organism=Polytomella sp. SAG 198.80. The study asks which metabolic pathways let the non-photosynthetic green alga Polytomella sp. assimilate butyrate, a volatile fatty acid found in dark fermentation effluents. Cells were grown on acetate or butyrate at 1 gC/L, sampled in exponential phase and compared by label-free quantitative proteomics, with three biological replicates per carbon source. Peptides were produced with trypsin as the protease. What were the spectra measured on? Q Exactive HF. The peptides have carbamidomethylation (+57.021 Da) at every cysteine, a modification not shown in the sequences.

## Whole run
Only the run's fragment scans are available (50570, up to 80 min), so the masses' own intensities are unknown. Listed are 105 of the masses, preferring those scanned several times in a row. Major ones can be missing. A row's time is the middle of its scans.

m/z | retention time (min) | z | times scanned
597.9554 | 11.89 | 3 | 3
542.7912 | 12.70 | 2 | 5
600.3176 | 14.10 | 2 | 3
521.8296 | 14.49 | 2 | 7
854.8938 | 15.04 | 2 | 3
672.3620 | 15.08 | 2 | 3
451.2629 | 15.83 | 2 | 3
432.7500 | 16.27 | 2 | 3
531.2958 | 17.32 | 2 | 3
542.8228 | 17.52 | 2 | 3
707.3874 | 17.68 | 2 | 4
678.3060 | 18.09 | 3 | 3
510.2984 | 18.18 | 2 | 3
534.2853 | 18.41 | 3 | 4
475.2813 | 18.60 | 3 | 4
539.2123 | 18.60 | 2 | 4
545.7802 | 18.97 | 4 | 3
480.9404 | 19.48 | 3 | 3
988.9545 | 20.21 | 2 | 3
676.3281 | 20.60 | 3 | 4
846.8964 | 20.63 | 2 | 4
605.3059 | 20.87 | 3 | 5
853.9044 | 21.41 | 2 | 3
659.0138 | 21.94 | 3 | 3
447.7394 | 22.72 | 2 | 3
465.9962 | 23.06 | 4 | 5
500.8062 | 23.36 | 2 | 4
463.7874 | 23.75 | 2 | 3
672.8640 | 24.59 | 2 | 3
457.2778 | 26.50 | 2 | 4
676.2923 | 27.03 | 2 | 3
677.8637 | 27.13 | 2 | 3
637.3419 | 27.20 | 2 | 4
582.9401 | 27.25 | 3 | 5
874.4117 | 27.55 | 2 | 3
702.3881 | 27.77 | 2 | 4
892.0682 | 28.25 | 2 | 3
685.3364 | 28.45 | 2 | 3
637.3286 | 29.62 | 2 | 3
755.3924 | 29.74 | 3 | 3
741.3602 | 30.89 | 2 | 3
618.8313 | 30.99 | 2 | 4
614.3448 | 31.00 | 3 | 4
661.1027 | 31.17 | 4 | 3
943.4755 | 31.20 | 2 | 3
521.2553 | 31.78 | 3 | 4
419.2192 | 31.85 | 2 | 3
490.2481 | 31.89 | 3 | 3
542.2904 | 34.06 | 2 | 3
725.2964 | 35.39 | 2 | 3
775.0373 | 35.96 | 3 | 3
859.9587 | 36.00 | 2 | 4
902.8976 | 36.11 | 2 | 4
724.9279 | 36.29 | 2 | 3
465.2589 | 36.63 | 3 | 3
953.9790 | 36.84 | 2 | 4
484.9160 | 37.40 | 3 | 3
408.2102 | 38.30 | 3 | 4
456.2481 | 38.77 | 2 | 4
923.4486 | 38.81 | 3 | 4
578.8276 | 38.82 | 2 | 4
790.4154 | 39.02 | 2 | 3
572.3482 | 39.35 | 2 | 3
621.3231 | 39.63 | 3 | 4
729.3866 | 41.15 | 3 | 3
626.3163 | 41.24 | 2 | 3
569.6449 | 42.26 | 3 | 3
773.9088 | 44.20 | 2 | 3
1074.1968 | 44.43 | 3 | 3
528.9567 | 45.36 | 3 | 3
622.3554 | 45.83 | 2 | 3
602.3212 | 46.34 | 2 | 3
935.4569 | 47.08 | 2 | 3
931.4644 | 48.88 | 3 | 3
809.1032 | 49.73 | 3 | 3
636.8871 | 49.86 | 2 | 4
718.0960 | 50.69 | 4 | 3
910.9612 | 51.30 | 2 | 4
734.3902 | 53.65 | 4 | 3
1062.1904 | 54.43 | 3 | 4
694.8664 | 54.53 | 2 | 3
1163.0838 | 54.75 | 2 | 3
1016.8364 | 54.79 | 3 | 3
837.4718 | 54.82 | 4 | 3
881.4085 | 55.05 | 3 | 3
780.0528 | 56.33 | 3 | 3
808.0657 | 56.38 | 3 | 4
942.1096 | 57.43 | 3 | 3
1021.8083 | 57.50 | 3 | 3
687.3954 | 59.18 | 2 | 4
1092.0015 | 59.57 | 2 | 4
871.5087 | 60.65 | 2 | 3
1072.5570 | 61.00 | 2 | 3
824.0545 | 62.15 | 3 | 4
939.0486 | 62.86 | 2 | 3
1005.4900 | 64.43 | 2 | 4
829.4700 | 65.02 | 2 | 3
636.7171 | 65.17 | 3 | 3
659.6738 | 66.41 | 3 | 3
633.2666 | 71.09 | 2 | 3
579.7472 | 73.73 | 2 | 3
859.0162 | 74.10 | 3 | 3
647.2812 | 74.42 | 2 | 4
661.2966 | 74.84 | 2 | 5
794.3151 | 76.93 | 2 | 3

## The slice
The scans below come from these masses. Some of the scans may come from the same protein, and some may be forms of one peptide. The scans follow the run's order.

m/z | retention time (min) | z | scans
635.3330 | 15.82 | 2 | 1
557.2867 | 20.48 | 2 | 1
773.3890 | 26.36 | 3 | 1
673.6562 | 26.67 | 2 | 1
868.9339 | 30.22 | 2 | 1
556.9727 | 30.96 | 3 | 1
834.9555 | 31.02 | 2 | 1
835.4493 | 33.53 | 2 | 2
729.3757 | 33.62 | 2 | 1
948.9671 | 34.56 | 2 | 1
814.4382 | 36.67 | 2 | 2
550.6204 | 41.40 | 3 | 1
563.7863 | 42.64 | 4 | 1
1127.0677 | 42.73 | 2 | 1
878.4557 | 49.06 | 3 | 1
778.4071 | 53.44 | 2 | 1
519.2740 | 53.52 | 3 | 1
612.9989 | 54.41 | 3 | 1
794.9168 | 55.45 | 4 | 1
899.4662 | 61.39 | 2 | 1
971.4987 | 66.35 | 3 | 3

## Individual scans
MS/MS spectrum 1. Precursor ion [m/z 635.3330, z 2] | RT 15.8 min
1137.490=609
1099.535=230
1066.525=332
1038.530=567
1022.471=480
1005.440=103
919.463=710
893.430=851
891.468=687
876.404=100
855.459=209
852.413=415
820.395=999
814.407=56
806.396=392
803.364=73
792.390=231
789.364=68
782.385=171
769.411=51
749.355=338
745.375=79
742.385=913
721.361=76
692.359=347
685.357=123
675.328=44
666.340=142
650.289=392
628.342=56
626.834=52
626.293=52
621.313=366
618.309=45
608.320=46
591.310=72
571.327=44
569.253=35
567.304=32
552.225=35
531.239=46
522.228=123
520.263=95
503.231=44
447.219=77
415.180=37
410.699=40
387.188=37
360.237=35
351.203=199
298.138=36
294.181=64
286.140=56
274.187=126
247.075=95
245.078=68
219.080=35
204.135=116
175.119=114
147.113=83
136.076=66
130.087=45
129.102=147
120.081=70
Ion assignments: 147.113 [y1+], 204.135 [y2+], 351.203 [y3+], 522.228 [b4+], 650.289 [b5+], 749.355 [b6+], 820.395 [b7+], 410.699 [b7++], 919.463 [b8+], 1066.525 [b9+], 129.102 [y1-H2O+], 130.087 [y1-NH3+], 803.364 [b7-NH3+], 721.361 [a6+], 891.468 [a8+], 1038.530 [a9+], 120.081 [imm(F)], 136.076 [imm(Y)]
Peptide candidates: {"RYSDQVAVFGK": "99%"}
Protein: Ubiquitin-like 1-activating enzyme E1A (PPAR00522_LOCUS17357, A0A7S0VEH5, Polytomella parva)

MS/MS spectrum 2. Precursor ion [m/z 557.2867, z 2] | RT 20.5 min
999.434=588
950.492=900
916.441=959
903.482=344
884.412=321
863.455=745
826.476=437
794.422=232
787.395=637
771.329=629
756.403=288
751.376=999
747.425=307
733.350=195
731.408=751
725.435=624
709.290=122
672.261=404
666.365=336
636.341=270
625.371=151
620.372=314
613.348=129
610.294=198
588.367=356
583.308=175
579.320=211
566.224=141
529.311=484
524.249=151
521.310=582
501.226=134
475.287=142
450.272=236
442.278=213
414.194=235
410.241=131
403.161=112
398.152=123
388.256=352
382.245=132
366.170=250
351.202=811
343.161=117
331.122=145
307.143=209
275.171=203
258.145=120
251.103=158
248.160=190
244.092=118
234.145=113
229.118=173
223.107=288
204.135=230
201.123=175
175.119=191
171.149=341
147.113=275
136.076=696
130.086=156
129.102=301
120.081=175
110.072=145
Against scan 1, the neutral mass is about 156.09 Da lighter. Recurring here: that scan's y1+, y2+ and y3+.
Ion assignments: 147.113 [y1+], 204.135 [y2+], 351.202 [y3+], 450.272 [y4+], 521.310 [y5+], 620.372 [y6+], 863.455 [y8+], 950.492 [y9+], 251.103 [b2+], 129.102 [y1-H2O+], 130.086 [y1-NH3+], 731.408 [y7-NH3+], 223.107 [a2+], 331.122 [int SDQ], 343.161 [int DQV], 120.081 [imm(F)], 136.076 [imm(Y)]
Peptide candidates: {"YSDQVAVFGK": "90%"}
Protein: Ubiquitin-like 1-activating enzyme E1A (PPAR00522_LOCUS17357, A0A7S0VEH5, Polytomella parva)

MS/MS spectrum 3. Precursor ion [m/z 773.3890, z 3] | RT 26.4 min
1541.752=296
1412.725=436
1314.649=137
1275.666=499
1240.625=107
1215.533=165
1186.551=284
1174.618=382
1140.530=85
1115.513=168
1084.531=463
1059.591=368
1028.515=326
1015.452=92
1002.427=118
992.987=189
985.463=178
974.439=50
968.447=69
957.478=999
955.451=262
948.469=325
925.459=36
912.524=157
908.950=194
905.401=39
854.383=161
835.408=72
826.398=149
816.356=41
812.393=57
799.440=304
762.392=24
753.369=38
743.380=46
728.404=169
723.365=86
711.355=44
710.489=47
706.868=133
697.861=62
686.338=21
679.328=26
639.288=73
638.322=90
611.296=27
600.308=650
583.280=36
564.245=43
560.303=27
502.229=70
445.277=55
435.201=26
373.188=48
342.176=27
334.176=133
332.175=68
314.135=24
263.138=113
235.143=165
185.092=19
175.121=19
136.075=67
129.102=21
Ion assignments: 175.121 [y1+], 600.308 [y6+], 728.404 [y7+], 799.440 [y8+], 912.524 [y9+], 1059.591 [y10+], 1174.618 [y11+], 1275.666 [y12+], 1412.725 [y13+], 706.868 [y13++], 908.950 [y16++], 957.478 [y17++], 992.987 [y18++], 1028.515 [y19++], 263.138 [b2+], 334.176 [b3+], 583.280 [y6-NH3+], 697.861 [y13-H2O++], 948.469 [y17-H2O++], 235.143 [a2+], 373.188 [int PFQ], 502.229 [int PFQE], 639.288 [int PFQEH], 136.075 [imm(Y)]
Peptide candidates: {"YVAAPFQEHTDFLAKPAAGER": "99%"}
Protein: Small ribosomal subunit protein uS5 (PPAR00522_LOCUS13820, A0A7S0V6W1, Polytomella parva)

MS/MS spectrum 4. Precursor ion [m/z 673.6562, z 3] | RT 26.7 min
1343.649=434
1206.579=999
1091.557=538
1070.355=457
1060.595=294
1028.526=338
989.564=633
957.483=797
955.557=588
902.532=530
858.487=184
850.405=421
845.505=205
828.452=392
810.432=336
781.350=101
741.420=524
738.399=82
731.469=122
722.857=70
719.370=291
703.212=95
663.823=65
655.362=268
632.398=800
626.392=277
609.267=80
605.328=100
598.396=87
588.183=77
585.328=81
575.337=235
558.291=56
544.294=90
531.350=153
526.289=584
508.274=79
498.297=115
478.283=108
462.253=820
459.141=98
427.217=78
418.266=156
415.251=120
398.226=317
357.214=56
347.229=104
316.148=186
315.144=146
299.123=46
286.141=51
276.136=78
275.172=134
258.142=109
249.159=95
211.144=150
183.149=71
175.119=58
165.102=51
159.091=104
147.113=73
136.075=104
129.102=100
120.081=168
Ion assignments: 175.119 [y1+], 605.328 [y5+], 719.370 [y6+], 850.405 [y7+], 1091.557 [y9+], 1206.579 [y10+], 1343.649 [y11+], 722.857 [y12++], 276.136 [b2+], 120.081 [imm(F)]
Peptide candidates: {"FQEAVTHDQLMNTLSER": "99%"}
Protein: protein-L-isoaspartate(D-aspartate) O-methyltransferase (PPAR00522_LOCUS15315, A0A7S0YKS6, Polytomella parva)
Apparently also in the isolation window: KIDGLVDSEASGNVTLATVK (3+, m/z 673.03): 147.113 [y1+], 347.229 [y3+], 357.214 [b3+], 418.266 [y4+], 531.350 [y5+], 626.392 [b6+], 632.398 [y6+], 731.469 [y7+], 741.420 [b7+], 828.452 [b8+], 902.532 [y9+], 989.564 [y10+], 1028.526 [b10+]

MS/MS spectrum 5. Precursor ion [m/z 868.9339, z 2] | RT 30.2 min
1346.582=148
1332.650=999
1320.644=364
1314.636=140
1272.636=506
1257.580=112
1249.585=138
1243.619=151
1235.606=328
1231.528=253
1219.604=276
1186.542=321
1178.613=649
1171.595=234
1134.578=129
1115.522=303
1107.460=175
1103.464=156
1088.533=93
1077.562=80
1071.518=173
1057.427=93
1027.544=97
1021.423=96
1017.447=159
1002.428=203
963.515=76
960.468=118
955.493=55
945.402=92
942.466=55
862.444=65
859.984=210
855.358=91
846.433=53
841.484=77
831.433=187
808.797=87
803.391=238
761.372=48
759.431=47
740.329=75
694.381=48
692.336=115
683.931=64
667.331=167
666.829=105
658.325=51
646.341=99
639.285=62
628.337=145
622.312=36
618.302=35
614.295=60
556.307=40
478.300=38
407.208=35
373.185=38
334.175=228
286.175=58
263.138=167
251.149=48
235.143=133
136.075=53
Compared with scan 3, this peptide measures about 581.29 Da lighter. Recurring here: that scan's b2+ and b3+. Shifted by that mass, divided by the ion's charge: scan 3's y10+ to 478.300 (y4+ here), y12+ to 694.381 (y6+ here), y13+ to 831.433 (y7+ here), y16++ to 618.302 (y10++ here), y17++ to 666.829 (y11++ here).
Ion assignments: 478.300 [y4+], 694.381 [y6+], 831.433 [y7+], 960.468 [y8+], 1088.533 [y9+], 1235.606 [y10+], 618.302 [y10++], 1332.650 [y11+], 666.829 [y11++], 263.138 [b2+], 334.175 [b3+], 942.466 [y8-H2O+], 1314.636 [y11-H2O+], 235.143 [a2+], 373.185 [int PFQ], 639.285 [int PFQEH], 740.329 [int PFQEHT], 136.075 [imm(Y)], 667.331 [y11++ isotope]
Peptide candidates: {"YVAAPFQEHTDFLAK": "99%"}
Protein: Small ribosomal subunit protein uS5 (PPAR00522_LOCUS13820, A0A7S0V6W1, Polytomella parva)

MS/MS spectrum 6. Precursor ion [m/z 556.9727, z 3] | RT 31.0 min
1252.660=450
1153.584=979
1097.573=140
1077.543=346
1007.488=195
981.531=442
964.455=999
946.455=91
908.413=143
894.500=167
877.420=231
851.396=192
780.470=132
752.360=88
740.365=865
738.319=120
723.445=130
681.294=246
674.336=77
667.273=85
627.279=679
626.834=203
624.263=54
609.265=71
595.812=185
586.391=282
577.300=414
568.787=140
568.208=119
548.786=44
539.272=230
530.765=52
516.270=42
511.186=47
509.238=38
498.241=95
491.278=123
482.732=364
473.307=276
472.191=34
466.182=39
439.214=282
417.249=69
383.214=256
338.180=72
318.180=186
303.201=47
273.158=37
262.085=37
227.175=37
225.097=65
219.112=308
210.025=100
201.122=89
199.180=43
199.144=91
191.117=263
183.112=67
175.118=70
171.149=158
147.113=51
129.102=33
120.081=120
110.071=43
Ion assignments: 147.113 [y1+], 303.201 [y3+], 473.307 [y5+], 586.391 [y6+], 723.445 [y7+], 780.470 [y8+], 491.278 [y10++], 548.786 [y11++], 1153.584 [y12+], 577.300 [y12++], 1252.660 [y13+], 626.834 [y13++], 219.112 [b2+], 318.180 [b3+], 417.249 [b4+], 946.455 [b10+], 129.102 [y1-H2O+], 568.787 [y12-NH3++], 191.117 [a2+], 171.149 [int VV-CO], 199.144 [int VV], 110.071 [imm(H)], 120.081 [imm(F)]
Peptide candidates: {"AFVVVGDSNGHIGLGVK": "99%"}
Protein: Small ribosomal subunit protein uS5 (PPAR00522_LOCUS13820, A0A7S0V6W1, Polytomella parva)

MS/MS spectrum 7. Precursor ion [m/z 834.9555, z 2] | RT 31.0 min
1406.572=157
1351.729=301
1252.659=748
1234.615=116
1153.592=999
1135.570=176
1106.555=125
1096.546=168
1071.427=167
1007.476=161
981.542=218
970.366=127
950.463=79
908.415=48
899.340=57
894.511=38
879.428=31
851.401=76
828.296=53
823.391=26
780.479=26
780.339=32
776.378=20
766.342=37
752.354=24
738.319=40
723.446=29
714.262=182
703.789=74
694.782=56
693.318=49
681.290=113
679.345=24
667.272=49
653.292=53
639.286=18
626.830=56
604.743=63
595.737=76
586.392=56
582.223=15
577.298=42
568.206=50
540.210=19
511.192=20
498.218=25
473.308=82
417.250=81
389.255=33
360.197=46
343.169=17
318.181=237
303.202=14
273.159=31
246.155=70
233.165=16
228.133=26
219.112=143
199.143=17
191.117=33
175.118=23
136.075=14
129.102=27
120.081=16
Same neutral mass as scan 6, at another charge and at about the same time. Shared peaks include scan 6's y5+, y6+, y7+, y8+, y12+, y12++, y13+ and y13++.
Ion assignments: 303.202 [y3+], 473.308 [y5+], 586.392 [y6+], 723.446 [y7+], 780.479 [y8+], 894.511 [y9+], 981.542 [y10+], 1153.592 [y12+], 577.298 [y12++], 1252.659 [y13+], 626.830 [y13++], 1351.729 [y14+], 219.112 [b2+], 318.181 [b3+], 417.250 [b4+], 129.102 [y1-H2O+], 1135.570 [y12-H2O+], 191.117 [a2+], 389.255 [a4+], 199.143 [int VV], 228.133 [int GLG], 120.081 [imm(F)]
Peptide candidates: {"AFVVVGDSNGHIGLGVK": "99%"}
Protein: Small ribosomal subunit protein uS5 (PPAR00522_LOCUS13820, A0A7S0V6W1, Polytomella parva)

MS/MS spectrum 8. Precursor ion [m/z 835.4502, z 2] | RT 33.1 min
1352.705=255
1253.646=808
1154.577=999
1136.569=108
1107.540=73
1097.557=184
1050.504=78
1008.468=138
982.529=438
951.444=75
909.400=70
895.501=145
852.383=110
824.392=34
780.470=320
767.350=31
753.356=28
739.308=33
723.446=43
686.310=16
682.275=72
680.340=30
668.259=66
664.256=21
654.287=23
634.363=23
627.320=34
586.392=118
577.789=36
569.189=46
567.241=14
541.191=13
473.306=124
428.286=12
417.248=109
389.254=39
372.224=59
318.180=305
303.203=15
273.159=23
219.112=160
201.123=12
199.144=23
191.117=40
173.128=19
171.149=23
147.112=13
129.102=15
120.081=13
Against scan 7, this peptide measures about 0.99 Da heavier. Shared peaks include scan 7's b2+, b3+, b4+, y3+, y5+, y6+, y7+ and y8+. Shifted by that mass, divided by the ion's charge: scan 7's y9+ to 895.501, y10+ to 982.529, y12+ to 1154.577, y12++ to 577.789, y13+ to 1253.646.
Ion assignments: 147.112 [y1+], 303.203 [y3+], 473.306 [y5+], 586.392 [y6+], 723.446 [y7+], 780.470 [y8+], 895.501 [y9+], 982.529 [y10+], 1097.557 [y11+], 1154.577 [y12+], 577.789 [y12++], 1253.646 [y13+], 627.320 [y13++], 1352.705 [y14+], 219.112 [b2+], 318.180 [b3+], 417.248 [b4+], 129.102 [y1-H2O+], 1136.569 [y12-H2O+], 191.117 [a2+], 389.254 [a4+], 171.149 [int VV-CO], 199.144 [int VV], 120.081 [imm(F)]
Peptide candidates: {"AFVVVGDSN[Deamidated]GHIGLGVK": "99%"}
Protein: Small ribosomal subunit protein uS5 (PPAR00522_LOCUS13820, A0A7S0V6W1, Polytomella parva)

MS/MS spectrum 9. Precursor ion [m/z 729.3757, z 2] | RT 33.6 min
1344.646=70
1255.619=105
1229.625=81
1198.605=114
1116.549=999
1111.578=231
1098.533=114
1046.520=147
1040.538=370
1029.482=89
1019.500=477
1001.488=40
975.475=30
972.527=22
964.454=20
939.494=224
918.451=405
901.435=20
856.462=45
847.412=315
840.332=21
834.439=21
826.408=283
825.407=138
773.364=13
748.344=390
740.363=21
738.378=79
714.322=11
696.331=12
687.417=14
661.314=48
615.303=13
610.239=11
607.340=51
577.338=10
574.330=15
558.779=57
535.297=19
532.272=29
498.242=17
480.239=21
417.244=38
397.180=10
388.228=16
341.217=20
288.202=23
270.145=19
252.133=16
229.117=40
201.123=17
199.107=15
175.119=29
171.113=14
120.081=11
Ion assignments: 175.119 [y1+], 288.202 [y2+], 417.244 [y3+], 532.272 [y4+], 661.314 [y5+], 748.344 [y6+], 847.412 [y7+], 918.451 [y8+], 1019.500 [y9+], 1116.549 [y10+], 558.779 [y10++], 1229.625 [y11+], 229.117 [b2+], 1001.488 [y9-H2O+], 1098.533 [y10-H2O+], 201.123 [a2+], 171.113 [int AV], 199.107 [int PT], 252.133 [int PTA-H2O], 270.145 [int PTA]
Peptide candidates: {"IDLPTAVSEDELR": "99%"}
Protein: Uncharacterized protein (PPAR00522_LOCUS21016, A0A7S0VK49, Polytomella parva)

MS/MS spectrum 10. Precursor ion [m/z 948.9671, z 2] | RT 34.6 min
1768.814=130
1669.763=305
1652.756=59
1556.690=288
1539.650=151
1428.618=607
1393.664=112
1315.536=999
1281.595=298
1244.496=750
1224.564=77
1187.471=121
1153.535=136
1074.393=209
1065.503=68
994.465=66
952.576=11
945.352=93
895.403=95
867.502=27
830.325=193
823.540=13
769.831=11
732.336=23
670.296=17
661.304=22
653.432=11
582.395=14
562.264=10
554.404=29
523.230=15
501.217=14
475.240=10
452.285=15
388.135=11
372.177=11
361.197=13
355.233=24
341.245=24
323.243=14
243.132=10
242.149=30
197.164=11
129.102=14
Ion assignments: 523.230 [y4+], 670.296 [y5+], 830.325 [y6+], 945.352 [y7+], 1074.393 [y8+], 1187.471 [y9+], 1244.496 [y10+], 1315.536 [y11+], 1428.618 [y12+], 1556.690 [y13+], 1669.763 [y14+], 1768.814 [y15+], 582.395 [b5+], 653.432 [b6+], 823.540 [b8+], 952.576 [b9+], 1539.650 [y13-NH3+], 769.831 [y13-H2O++], 323.243 [b3-H2O+], 452.285 [b4-NH3+], 554.404 [a5+], 242.149 [int LQ], 243.132 [int IE], 355.233 [int LQL]
Peptide candidates: {"KVLQLAGIEDCFTCSR": "99%"}
Protein: Small ribosomal subunit protein uS5 (PPAR00522_LOCUS13820, A0A7S0V6W1, Polytomella parva)

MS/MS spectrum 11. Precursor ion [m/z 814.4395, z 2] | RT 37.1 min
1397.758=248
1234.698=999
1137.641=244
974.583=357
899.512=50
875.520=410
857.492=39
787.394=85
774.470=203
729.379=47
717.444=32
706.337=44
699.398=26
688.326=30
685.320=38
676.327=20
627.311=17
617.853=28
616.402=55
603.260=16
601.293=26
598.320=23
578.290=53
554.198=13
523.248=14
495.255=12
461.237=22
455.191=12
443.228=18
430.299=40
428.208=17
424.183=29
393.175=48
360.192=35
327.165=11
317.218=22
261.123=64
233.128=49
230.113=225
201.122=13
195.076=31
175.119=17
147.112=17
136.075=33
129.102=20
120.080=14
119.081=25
Ion assignments: none
Peptide candidates: no confident match

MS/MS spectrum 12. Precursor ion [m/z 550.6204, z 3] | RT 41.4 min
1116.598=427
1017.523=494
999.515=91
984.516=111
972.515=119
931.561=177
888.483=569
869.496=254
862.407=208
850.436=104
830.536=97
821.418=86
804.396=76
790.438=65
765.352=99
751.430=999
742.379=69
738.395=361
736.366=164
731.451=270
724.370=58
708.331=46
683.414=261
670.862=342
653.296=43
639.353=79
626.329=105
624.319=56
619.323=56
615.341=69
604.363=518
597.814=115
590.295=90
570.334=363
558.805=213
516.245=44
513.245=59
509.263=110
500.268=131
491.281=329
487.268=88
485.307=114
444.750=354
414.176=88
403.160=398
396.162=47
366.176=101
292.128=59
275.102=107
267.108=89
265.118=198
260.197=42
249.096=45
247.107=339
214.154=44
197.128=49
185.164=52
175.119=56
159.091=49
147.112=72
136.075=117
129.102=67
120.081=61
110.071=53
Ion assignments: 147.112 [y1+], 260.197 [y2+], 491.281 [y5+], 604.363 [y6+], 751.430 [y7+], 888.483 [y8+], 444.750 [y8++], 1017.523 [y9+], 509.263 [y9++], 1116.598 [y10+], 558.805 [y10++], 615.341 [y11++], 129.102 [y1-H2O+], 999.515 [y9-H2O+], 500.268 [y9-H2O++], 670.862 [y12-NH3++], 275.102 [b2-H2O+], 403.160 [b3-H2O+], 516.245 [b4-H2O+], 265.118 [a2+], 249.096 [int EH-H2O], 267.108 [int EH], 292.128 [int YQ], 366.176 [int VEH], 396.162 [int EHF-H2O], 414.176 [int EHF], 513.245 [int VEHF], 110.071 [imm(H)], 120.081 [imm(F)], 136.075 [imm(Y)]
Peptide candidates: {"EYQIVEHFLGSSLK": "99%"}
Protein: Small ribosomal subunit protein uS5 (PPAR00522_LOCUS13820, A0A7S0V6W1, Polytomella parva)

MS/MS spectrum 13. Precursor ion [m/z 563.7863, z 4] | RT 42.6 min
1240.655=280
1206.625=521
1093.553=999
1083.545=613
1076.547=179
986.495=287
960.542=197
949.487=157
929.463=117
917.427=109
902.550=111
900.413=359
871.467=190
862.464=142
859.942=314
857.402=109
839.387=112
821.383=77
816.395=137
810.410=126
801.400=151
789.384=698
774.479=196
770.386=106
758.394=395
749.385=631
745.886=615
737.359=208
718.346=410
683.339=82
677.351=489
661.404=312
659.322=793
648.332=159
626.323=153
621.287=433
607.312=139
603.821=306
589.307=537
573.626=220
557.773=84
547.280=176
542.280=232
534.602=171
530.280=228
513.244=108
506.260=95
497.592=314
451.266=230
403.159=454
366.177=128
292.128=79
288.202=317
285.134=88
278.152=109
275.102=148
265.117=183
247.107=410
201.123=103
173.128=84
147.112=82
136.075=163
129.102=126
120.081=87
Compared with scan 12, this peptide measures about 602.28 Da heavier. Recurring here: scan 12's y1+. Shifted by that mass, divided by the ion's charge: scan 12's y2+ to 862.464 (y7+ here), y5+ to 1093.553 (y10+ here), y6+ to 1206.625 (y11+ here), y8++ to 745.886 (y13++ here), y9++ to 810.410 (y14++ here).
Ion assignments: 147.112 [y1+], 278.152 [y2+], 506.260 [y4+], 621.287 [y5+], 749.385 [y6+], 862.464 [y7+], 949.487 [y8+], 1093.553 [y10+], 547.280 [y10++], 1206.625 [y11+], 603.821 [y11++], 677.351 [y12++], 745.886 [y13++], 497.592 [y13+++], 810.410 [y14++], 859.942 [y15++], 573.626 [y15+++], 129.102 [y1-H2O+], 801.400 [y14-H2O++], 275.102 [b2-H2O+], 403.159 [b3-H2O+], 929.463 [b16-H2O++], 265.117 [a2+], 173.128 [int SL-CO], 201.123 [int SL], 285.134 [int HF], 292.128 [int YQ], 366.177 [int VEH], 513.244 [int VEHF], 120.081 [imm(F)], 136.075 [imm(Y)]
Peptide candidates: {"EYQIVEHFLGSSLKDEVMK": "99%"}
Protein: Small ribosomal subunit protein uS5 (PPAR00522_LOCUS13820, A0A7S0V6W1, Polytomella parva)

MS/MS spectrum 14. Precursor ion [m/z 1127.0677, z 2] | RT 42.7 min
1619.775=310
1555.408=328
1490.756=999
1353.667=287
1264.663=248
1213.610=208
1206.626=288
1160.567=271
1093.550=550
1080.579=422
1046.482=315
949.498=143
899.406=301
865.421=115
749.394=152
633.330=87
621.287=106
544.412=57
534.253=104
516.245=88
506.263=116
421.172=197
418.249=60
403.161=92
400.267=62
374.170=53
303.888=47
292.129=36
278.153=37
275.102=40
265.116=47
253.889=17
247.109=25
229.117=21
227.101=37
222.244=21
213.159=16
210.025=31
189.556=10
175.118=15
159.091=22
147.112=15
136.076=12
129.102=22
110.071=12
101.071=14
Ion assignments: 147.112 [y1+], 278.153 [y2+], 506.263 [y4+], 621.287 [y5+], 749.394 [y6+], 949.498 [y8+], 1093.550 [y10+], 1206.626 [y11+], 1490.756 [y13+], 421.172 [b3+], 534.253 [b4+], 633.330 [b5+], 1046.482 [b8+], 129.102 [y1-H2O+], 275.102 [b2-H2O+], 403.161 [b3-H2O+], 516.245 [b4-H2O+], 865.421 [b15-NH3++], 265.116 [a2+], 213.159 [int IV], 229.117 [int VE], 292.129 [int YQ], 101.071 [imm(Q)], 110.071 [imm(H)], 136.076 [imm(Y)]
Peptide candidates: {"EYQIVEHFLGSSLKDEVMK with an M+1 precursor": "99%"}
Protein: Small ribosomal subunit protein uS5 (PPAR00522_LOCUS13820, A0A7S0V6W1, Polytomella parva)

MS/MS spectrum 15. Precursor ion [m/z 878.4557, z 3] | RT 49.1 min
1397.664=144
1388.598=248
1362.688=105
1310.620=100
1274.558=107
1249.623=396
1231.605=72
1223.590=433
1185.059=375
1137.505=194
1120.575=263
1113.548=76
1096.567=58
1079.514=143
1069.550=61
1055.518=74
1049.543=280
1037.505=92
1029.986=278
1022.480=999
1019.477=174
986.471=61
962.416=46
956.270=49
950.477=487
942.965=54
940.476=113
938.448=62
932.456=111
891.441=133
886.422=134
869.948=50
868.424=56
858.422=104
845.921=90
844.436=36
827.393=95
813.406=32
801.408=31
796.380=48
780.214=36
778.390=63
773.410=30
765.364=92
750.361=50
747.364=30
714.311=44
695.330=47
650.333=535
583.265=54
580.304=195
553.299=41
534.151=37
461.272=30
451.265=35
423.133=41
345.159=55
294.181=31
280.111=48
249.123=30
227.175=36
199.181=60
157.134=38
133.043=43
Ion assignments: 583.265 [y5+], 714.311 [y6+], 827.393 [y7+], 940.476 [y8+], 1223.590 [y11+], 1310.620 [y12+], 1397.664 [y13+], 1069.550 [b20++], 747.364 [y14-NH3++], 553.299 [b10-H2O++]
Peptide candidates: {"TLHFKPLAQSLSSPGEILMSDFSK": "90%"}
Protein: Ubiquitin-like 1-activating enzyme E1A (PPAR00522_LOCUS17357, A0A7S0VEH5, Polytomella parva)
Apparently also in the isolation window: ALCFDCEEDMIEAVGKDPMQFK (3+, m/z 878.39): 294.181 [y2+], 345.159 [b3+], 650.333 [y5+], 950.477 [y8+], 1049.543 [y9+], 1120.575 [y10+], 1249.623 [y11+]

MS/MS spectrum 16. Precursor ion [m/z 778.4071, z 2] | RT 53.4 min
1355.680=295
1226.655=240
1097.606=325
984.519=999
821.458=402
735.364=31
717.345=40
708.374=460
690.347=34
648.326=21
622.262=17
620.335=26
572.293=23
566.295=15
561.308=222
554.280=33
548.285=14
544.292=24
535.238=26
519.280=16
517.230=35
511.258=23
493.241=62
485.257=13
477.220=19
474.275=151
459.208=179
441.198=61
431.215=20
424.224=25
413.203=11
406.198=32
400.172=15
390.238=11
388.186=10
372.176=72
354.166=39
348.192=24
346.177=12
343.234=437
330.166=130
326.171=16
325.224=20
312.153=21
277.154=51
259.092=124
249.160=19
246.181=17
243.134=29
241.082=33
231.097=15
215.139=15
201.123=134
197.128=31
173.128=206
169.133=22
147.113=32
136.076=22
Ion assignments: 147.113 [y1+], 246.181 [y2+], 343.234 [y3+], 474.275 [y4+], 561.308 [y5+], 708.374 [y6+], 821.458 [y7+], 984.519 [y8+], 1097.606 [y9+], 1226.655 [y10+], 1355.680 [y11+], 201.123 [b2+], 330.166 [b3+], 459.208 [b4+], 572.293 [b5+], 325.224 [y3-H2O+], 346.177 [y6-NH3++], 312.153 [b3-H2O+], 441.198 [b4-H2O+], 554.280 [b5-H2O+], 717.345 [b6-H2O+], 173.128 [a2+], 431.215 [a4+], 169.133 [int PV-CO], 197.128 [int PV], 215.139 [int LE-CO], 231.097 [int EE-CO], 241.082 [int EE-H2O], 243.134 [int LE], 249.160 [int IY-CO], 259.092 [int EE], 277.154 [int IY], 348.192 [int LFS], 354.166 [int LEE-H2O], 372.176 [int LEE], 388.186 [int EIY-H2O], 390.238 [int IYL], 406.198 [int EIY], 424.224 [int YLF], 485.257 [int LEEI], 511.258 [int YLFS], 519.280 [int EIYL], 535.238 [int EEIY], 136.076 [imm(Y)]
Peptide candidates: {"SLEEIYLFSMPVK": "99%"}
Protein: Small ribosomal subunit protein uS5 (PPAR00522_LOCUS13820, A0A7S0V6W1, Polytomella parva)

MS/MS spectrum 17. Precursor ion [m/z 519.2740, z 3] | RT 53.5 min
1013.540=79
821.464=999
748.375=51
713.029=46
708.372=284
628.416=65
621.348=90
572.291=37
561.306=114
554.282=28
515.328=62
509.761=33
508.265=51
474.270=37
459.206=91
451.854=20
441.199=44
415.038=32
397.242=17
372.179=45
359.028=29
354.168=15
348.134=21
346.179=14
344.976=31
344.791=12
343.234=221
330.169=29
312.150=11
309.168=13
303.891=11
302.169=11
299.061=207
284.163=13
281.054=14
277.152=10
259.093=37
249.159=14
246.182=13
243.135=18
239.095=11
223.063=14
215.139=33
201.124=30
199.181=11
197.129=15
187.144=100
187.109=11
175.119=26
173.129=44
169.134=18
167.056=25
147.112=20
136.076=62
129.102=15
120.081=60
The same neutral mass as scan 16, in a different charge state and at about the same time. Shared peaks include scan 16's b5+, y1+, y2+, y3+, y4+, y5+, y6+ and y7+.
Ion assignments: 147.112 [y1+], 246.182 [y2+], 343.234 [y3+], 474.270 [y4+], 561.306 [y5+], 708.372 [y6+], 821.464 [y7+], 201.124 [b2+], 330.169 [b3+], 459.206 [b4+], 572.291 [b5+], 129.102 [y1-H2O+], 346.179 [y6-NH3++], 312.150 [b3-H2O+], 441.199 [b4-H2O+], 554.282 [b5-H2O+], 173.129 [a2+], 302.169 [a3+], 169.134 [int PV-CO], 197.129 [int PV], 215.139 [int LE-CO], 243.135 [int LE], 249.159 [int IY-CO], 259.093 [int EE], 277.152 [int IY], 354.168 [int LEE-H2O], 372.179 [int LEE], 120.081 [imm(F)], 136.076 [imm(Y)]
Peptide candidates: {"SLEEIYLFSMPVK": "99%"}
Protein: Small ribosomal subunit protein uS5 (PPAR00522_LOCUS13820, A0A7S0V6W1, Polytomella parva)

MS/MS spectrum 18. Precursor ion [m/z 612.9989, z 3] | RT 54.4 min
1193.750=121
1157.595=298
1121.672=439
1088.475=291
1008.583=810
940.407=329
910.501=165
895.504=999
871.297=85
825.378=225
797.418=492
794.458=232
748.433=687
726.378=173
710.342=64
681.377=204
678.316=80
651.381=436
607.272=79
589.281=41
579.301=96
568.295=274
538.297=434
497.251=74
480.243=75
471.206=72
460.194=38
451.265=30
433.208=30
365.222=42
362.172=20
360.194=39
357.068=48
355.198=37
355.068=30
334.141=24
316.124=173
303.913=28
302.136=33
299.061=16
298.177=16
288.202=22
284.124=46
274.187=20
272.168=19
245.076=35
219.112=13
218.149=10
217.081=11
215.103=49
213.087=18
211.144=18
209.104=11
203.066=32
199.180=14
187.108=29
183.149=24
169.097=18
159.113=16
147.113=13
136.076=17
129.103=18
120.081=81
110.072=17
Ion assignments: 360.194 [y3+], 497.251 [y4+], 568.295 [y5+], 681.377 [y6+], 794.458 [y7+], 895.504 [y8+], 1008.583 [y9+], 1121.672 [y10+], 215.103 [b2+], 302.136 [b3+], 284.124 [b3-H2O+], 187.108 [a2+], 110.072 [imm(H)]
Peptide candidates: {"VDSVDEALLTLLAHNAR": "99%"}
Protein: Ubiquitin-like 1-activating enzyme E1A (PPAR00522_LOCUS17357, A0A7S0VEH5, Polytomella parva)
Apparently also in the isolation window: DPSGLHAFDFPLSYLR (3+, m/z 612.31): 213.087 [b2+], 288.202 [y2+], 451.265 [y3+], 538.297 [y4+], 651.381 [y5+], 678.316 [b7+], 748.433 [y6+], 825.378 [b8+], 940.407 [b9+], 1157.595 [y9+]

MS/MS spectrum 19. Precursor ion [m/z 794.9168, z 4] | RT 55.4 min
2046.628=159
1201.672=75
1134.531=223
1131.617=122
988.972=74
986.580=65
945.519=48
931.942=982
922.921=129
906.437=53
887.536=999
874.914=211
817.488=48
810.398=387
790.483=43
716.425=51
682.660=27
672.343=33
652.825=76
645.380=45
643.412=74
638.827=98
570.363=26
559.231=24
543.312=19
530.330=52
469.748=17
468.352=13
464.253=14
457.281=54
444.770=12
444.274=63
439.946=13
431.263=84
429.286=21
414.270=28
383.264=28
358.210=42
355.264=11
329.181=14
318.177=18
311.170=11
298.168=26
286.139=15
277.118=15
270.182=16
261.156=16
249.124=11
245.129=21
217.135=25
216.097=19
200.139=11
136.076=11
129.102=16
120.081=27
Ion assignments: 261.156 [y2+], 318.177 [y3+], 431.263 [y4+], 530.330 [y5+], 643.412 [y6+], 790.483 [y7+], 887.536 [y8+], 444.274 [y8++], 277.118 [b2+], 906.437 [b7+], 1134.531 [b9+], 652.825 [b11++], 810.398 [b14++], 874.914 [b15++], 931.942 [b16++], 129.102 [y1-H2O+], 922.921 [b16-H2O++], 249.124 [a2+], 216.097 [int SQ], 217.135 [int PF-CO], 245.129 [int PF], 270.182 [int VLG], 286.139 [int LDG], 311.170 [int LSQ-H2O], 329.181 [int LSQ], 358.210 [int PFL], 383.264 [int LVLG], 457.281 [int VPFL], 570.363 [int PFLVL], 120.081 [imm(F)]
Peptide candidates: {"FEESRKELDGLLSDENLSQVPFLVLGNK": "99%"}
Protein: Uncharacterized protein (PPAR00522_LOCUS21016, A0A7S0VK49, Polytomella parva)

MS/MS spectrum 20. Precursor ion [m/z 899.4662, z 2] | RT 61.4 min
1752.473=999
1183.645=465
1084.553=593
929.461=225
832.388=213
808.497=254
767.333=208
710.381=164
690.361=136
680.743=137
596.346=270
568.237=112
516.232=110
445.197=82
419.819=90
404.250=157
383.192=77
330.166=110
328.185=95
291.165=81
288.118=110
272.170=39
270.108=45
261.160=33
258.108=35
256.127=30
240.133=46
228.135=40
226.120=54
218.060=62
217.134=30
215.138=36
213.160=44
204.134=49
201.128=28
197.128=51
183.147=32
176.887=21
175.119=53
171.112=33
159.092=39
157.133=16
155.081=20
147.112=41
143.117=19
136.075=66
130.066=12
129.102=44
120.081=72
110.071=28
Ion assignments: 147.112 [y1+], 204.134 [y2+], 291.165 [y3+], 404.250 [y4+], 1084.553 [y9+], 1183.645 [y10+], 288.118 [b3+], 516.232 [b5+], 129.102 [y1-H2O+], 690.361 [y12-H2O++], 270.108 [b3-H2O+], 383.192 [b4-H2O+], 328.185 [int LDV], 330.166 [int DTL], 568.237 [int EQYF], 120.081 [imm(F)], 136.075 [imm(Y)]
Peptide candidates: {"ADTLDVVEQYFLLSGK": "99%"}
Protein: PRORP domain-containing protein (PPAR00522_LOCUS14414, A0A7S0YJP1, Polytomella parva)

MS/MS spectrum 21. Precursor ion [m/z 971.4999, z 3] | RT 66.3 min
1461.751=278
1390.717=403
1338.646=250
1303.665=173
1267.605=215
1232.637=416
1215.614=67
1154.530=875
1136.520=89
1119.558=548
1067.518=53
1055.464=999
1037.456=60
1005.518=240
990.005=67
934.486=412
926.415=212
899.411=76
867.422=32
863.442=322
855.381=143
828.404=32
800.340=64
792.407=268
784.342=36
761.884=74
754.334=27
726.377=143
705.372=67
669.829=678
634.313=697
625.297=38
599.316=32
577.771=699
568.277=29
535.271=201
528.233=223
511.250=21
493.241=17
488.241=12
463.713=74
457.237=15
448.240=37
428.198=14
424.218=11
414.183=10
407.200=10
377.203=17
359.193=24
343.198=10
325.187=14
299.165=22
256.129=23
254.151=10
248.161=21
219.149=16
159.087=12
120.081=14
Ion assignments: 248.161 [y2+], 377.203 [y3+], 448.240 [y4+], 535.271 [y5+], 705.372 [y7+], 792.407 [y8+], 863.442 [y9+], 934.486 [y10+], 1005.518 [y11+], 1119.558 [y12+], 1232.637 [y13+], 1303.665 [y14+], 1390.717 [y15+], 1461.751 [y16+], 256.129 [b3+], 424.218 [b5+], 511.250 [b6+], 784.342 [b9+], 855.381 [b10+], 926.415 [b11+], 1055.464 [b12+], 1154.530 [b13+], 1267.605 [b14+], 1338.646 [b15+], 359.193 [y3-H2O+], 1215.614 [y13-NH3+], 493.241 [b6-H2O+], 1037.456 [b12-H2O+], 1136.520 [b13-H2O+], 343.198 [int ALAS]
Peptide candidates: {"SPAPASSADAAEVLALASALNAAASAVSAETK": "95%", "PSAPASSADAAEVLALASALNAAASAVSAETK": "5%"}
The peaks leave doubt about the order of one residue pair.
Protein: Ubiquitin-like 1-activating enzyme E1A (PPAR00522_LOCUS17357, A0A7S0VEH5, Polytomella parva)

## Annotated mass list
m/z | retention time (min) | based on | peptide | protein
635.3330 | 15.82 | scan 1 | RYSDQVAVFGK | Ubiquitin-like 1-activating enzyme E1A (A0A7S0VEH5)
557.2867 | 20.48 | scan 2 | YSDQVAVFGK | Ubiquitin-like 1-activating enzyme E1A (A0A7S0VEH5)
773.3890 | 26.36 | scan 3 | YVAAPFQEHTDFLAKPAAGER | Small ribosomal subunit protein uS5 (A0A7S0V6W1)
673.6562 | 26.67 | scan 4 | FQEAVTHDQLMNTLSER | protein-L-isoaspartate(D-aspartate) O-methyltransferase (A0A7S0YKS6)
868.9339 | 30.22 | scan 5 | YVAAPFQEHTDFLAK | Small ribosomal subunit protein uS5 (A0A7S0V6W1)
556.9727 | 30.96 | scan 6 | AFVVVGDSNGHIGLGVK | Small ribosomal subunit protein uS5 (A0A7S0V6W1)
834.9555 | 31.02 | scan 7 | AFVVVGDSNGHIGLGVK | Small ribosomal subunit protein uS5 (A0A7S0V6W1)
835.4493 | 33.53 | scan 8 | AFVVVGDSN[Deamidated]GHIGLGVK | Small ribosomal subunit protein uS5 (A0A7S0V6W1)
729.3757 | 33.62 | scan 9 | IDLPTAVSEDELR | Uncharacterized protein (A0A7S0VK49)
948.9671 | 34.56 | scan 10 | KVLQLAGIEDCFTCSR | Small ribosomal subunit protein uS5 (A0A7S0V6W1)
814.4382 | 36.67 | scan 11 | unassigned | -
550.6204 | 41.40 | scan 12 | EYQIVEHFLGSSLK | Small ribosomal subunit protein uS5 (A0A7S0V6W1)
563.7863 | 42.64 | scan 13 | EYQIVEHFLGSSLKDEVMK | Small ribosomal subunit protein uS5 (A0A7S0V6W1)
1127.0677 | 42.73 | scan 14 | EYQIVEHFLGSSLKDEVMK with an M+1 precursor | Small ribosomal subunit protein uS5 (A0A7S0V6W1)
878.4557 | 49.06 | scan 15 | TLHFKPLAQSLSSPGEILMSDFSK | Ubiquitin-like 1-activating enzyme E1A (A0A7S0VEH5)
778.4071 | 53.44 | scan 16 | SLEEIYLFSMPVK | Small ribosomal subunit protein uS5 (A0A7S0V6W1)
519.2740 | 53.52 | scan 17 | SLEEIYLFSMPVK | Small ribosomal subunit protein uS5 (A0A7S0V6W1)
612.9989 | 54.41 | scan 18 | VDSVDEALLTLLAHNAR | Ubiquitin-like 1-activating enzyme E1A (A0A7S0VEH5)
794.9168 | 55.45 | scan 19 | FEESRKELDGLLSDENLSQVPFLVLGNK | Uncharacterized protein (A0A7S0VK49)
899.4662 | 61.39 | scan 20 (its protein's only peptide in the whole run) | ADTLDVVEQYFLLSGK | PRORP domain-containing protein (A0A7S0YJP1) (rests on one peptide)
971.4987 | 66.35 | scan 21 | SPAPASSADAAEVLALASALNAAASAVSAETK | Ubiquitin-like 1-activating enzyme E1A (A0A7S0VEH5)

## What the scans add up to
- Scans 1, 2, 15, 18 and 21: 5 peptides of Ubiquitin-like 1-activating enzyme E1A (PPAR00522_LOCUS17357, A0A7S0VEH5, Polytomella parva). These scans cover residues 294-317, 341-389 and 452-462 of its 510 residues.
- Scans 3, 5, 6, 7, 8, 10, 12, 13, 14, 16 and 17: 7 peptides of Small ribosomal subunit protein uS5 (PPAR00522_LOCUS13820, A0A7S0V6W1, Polytomella parva). These scans cover residues 56-87, 105-121, 191-206 and 240-260 of its 267 residues.
- Scans 9 and 19: 2 peptides of Uncharacterized protein (PPAR00522_LOCUS21016, A0A7S0VK49, Polytomella parva). These scans cover residues 103-143 of its 192 residues.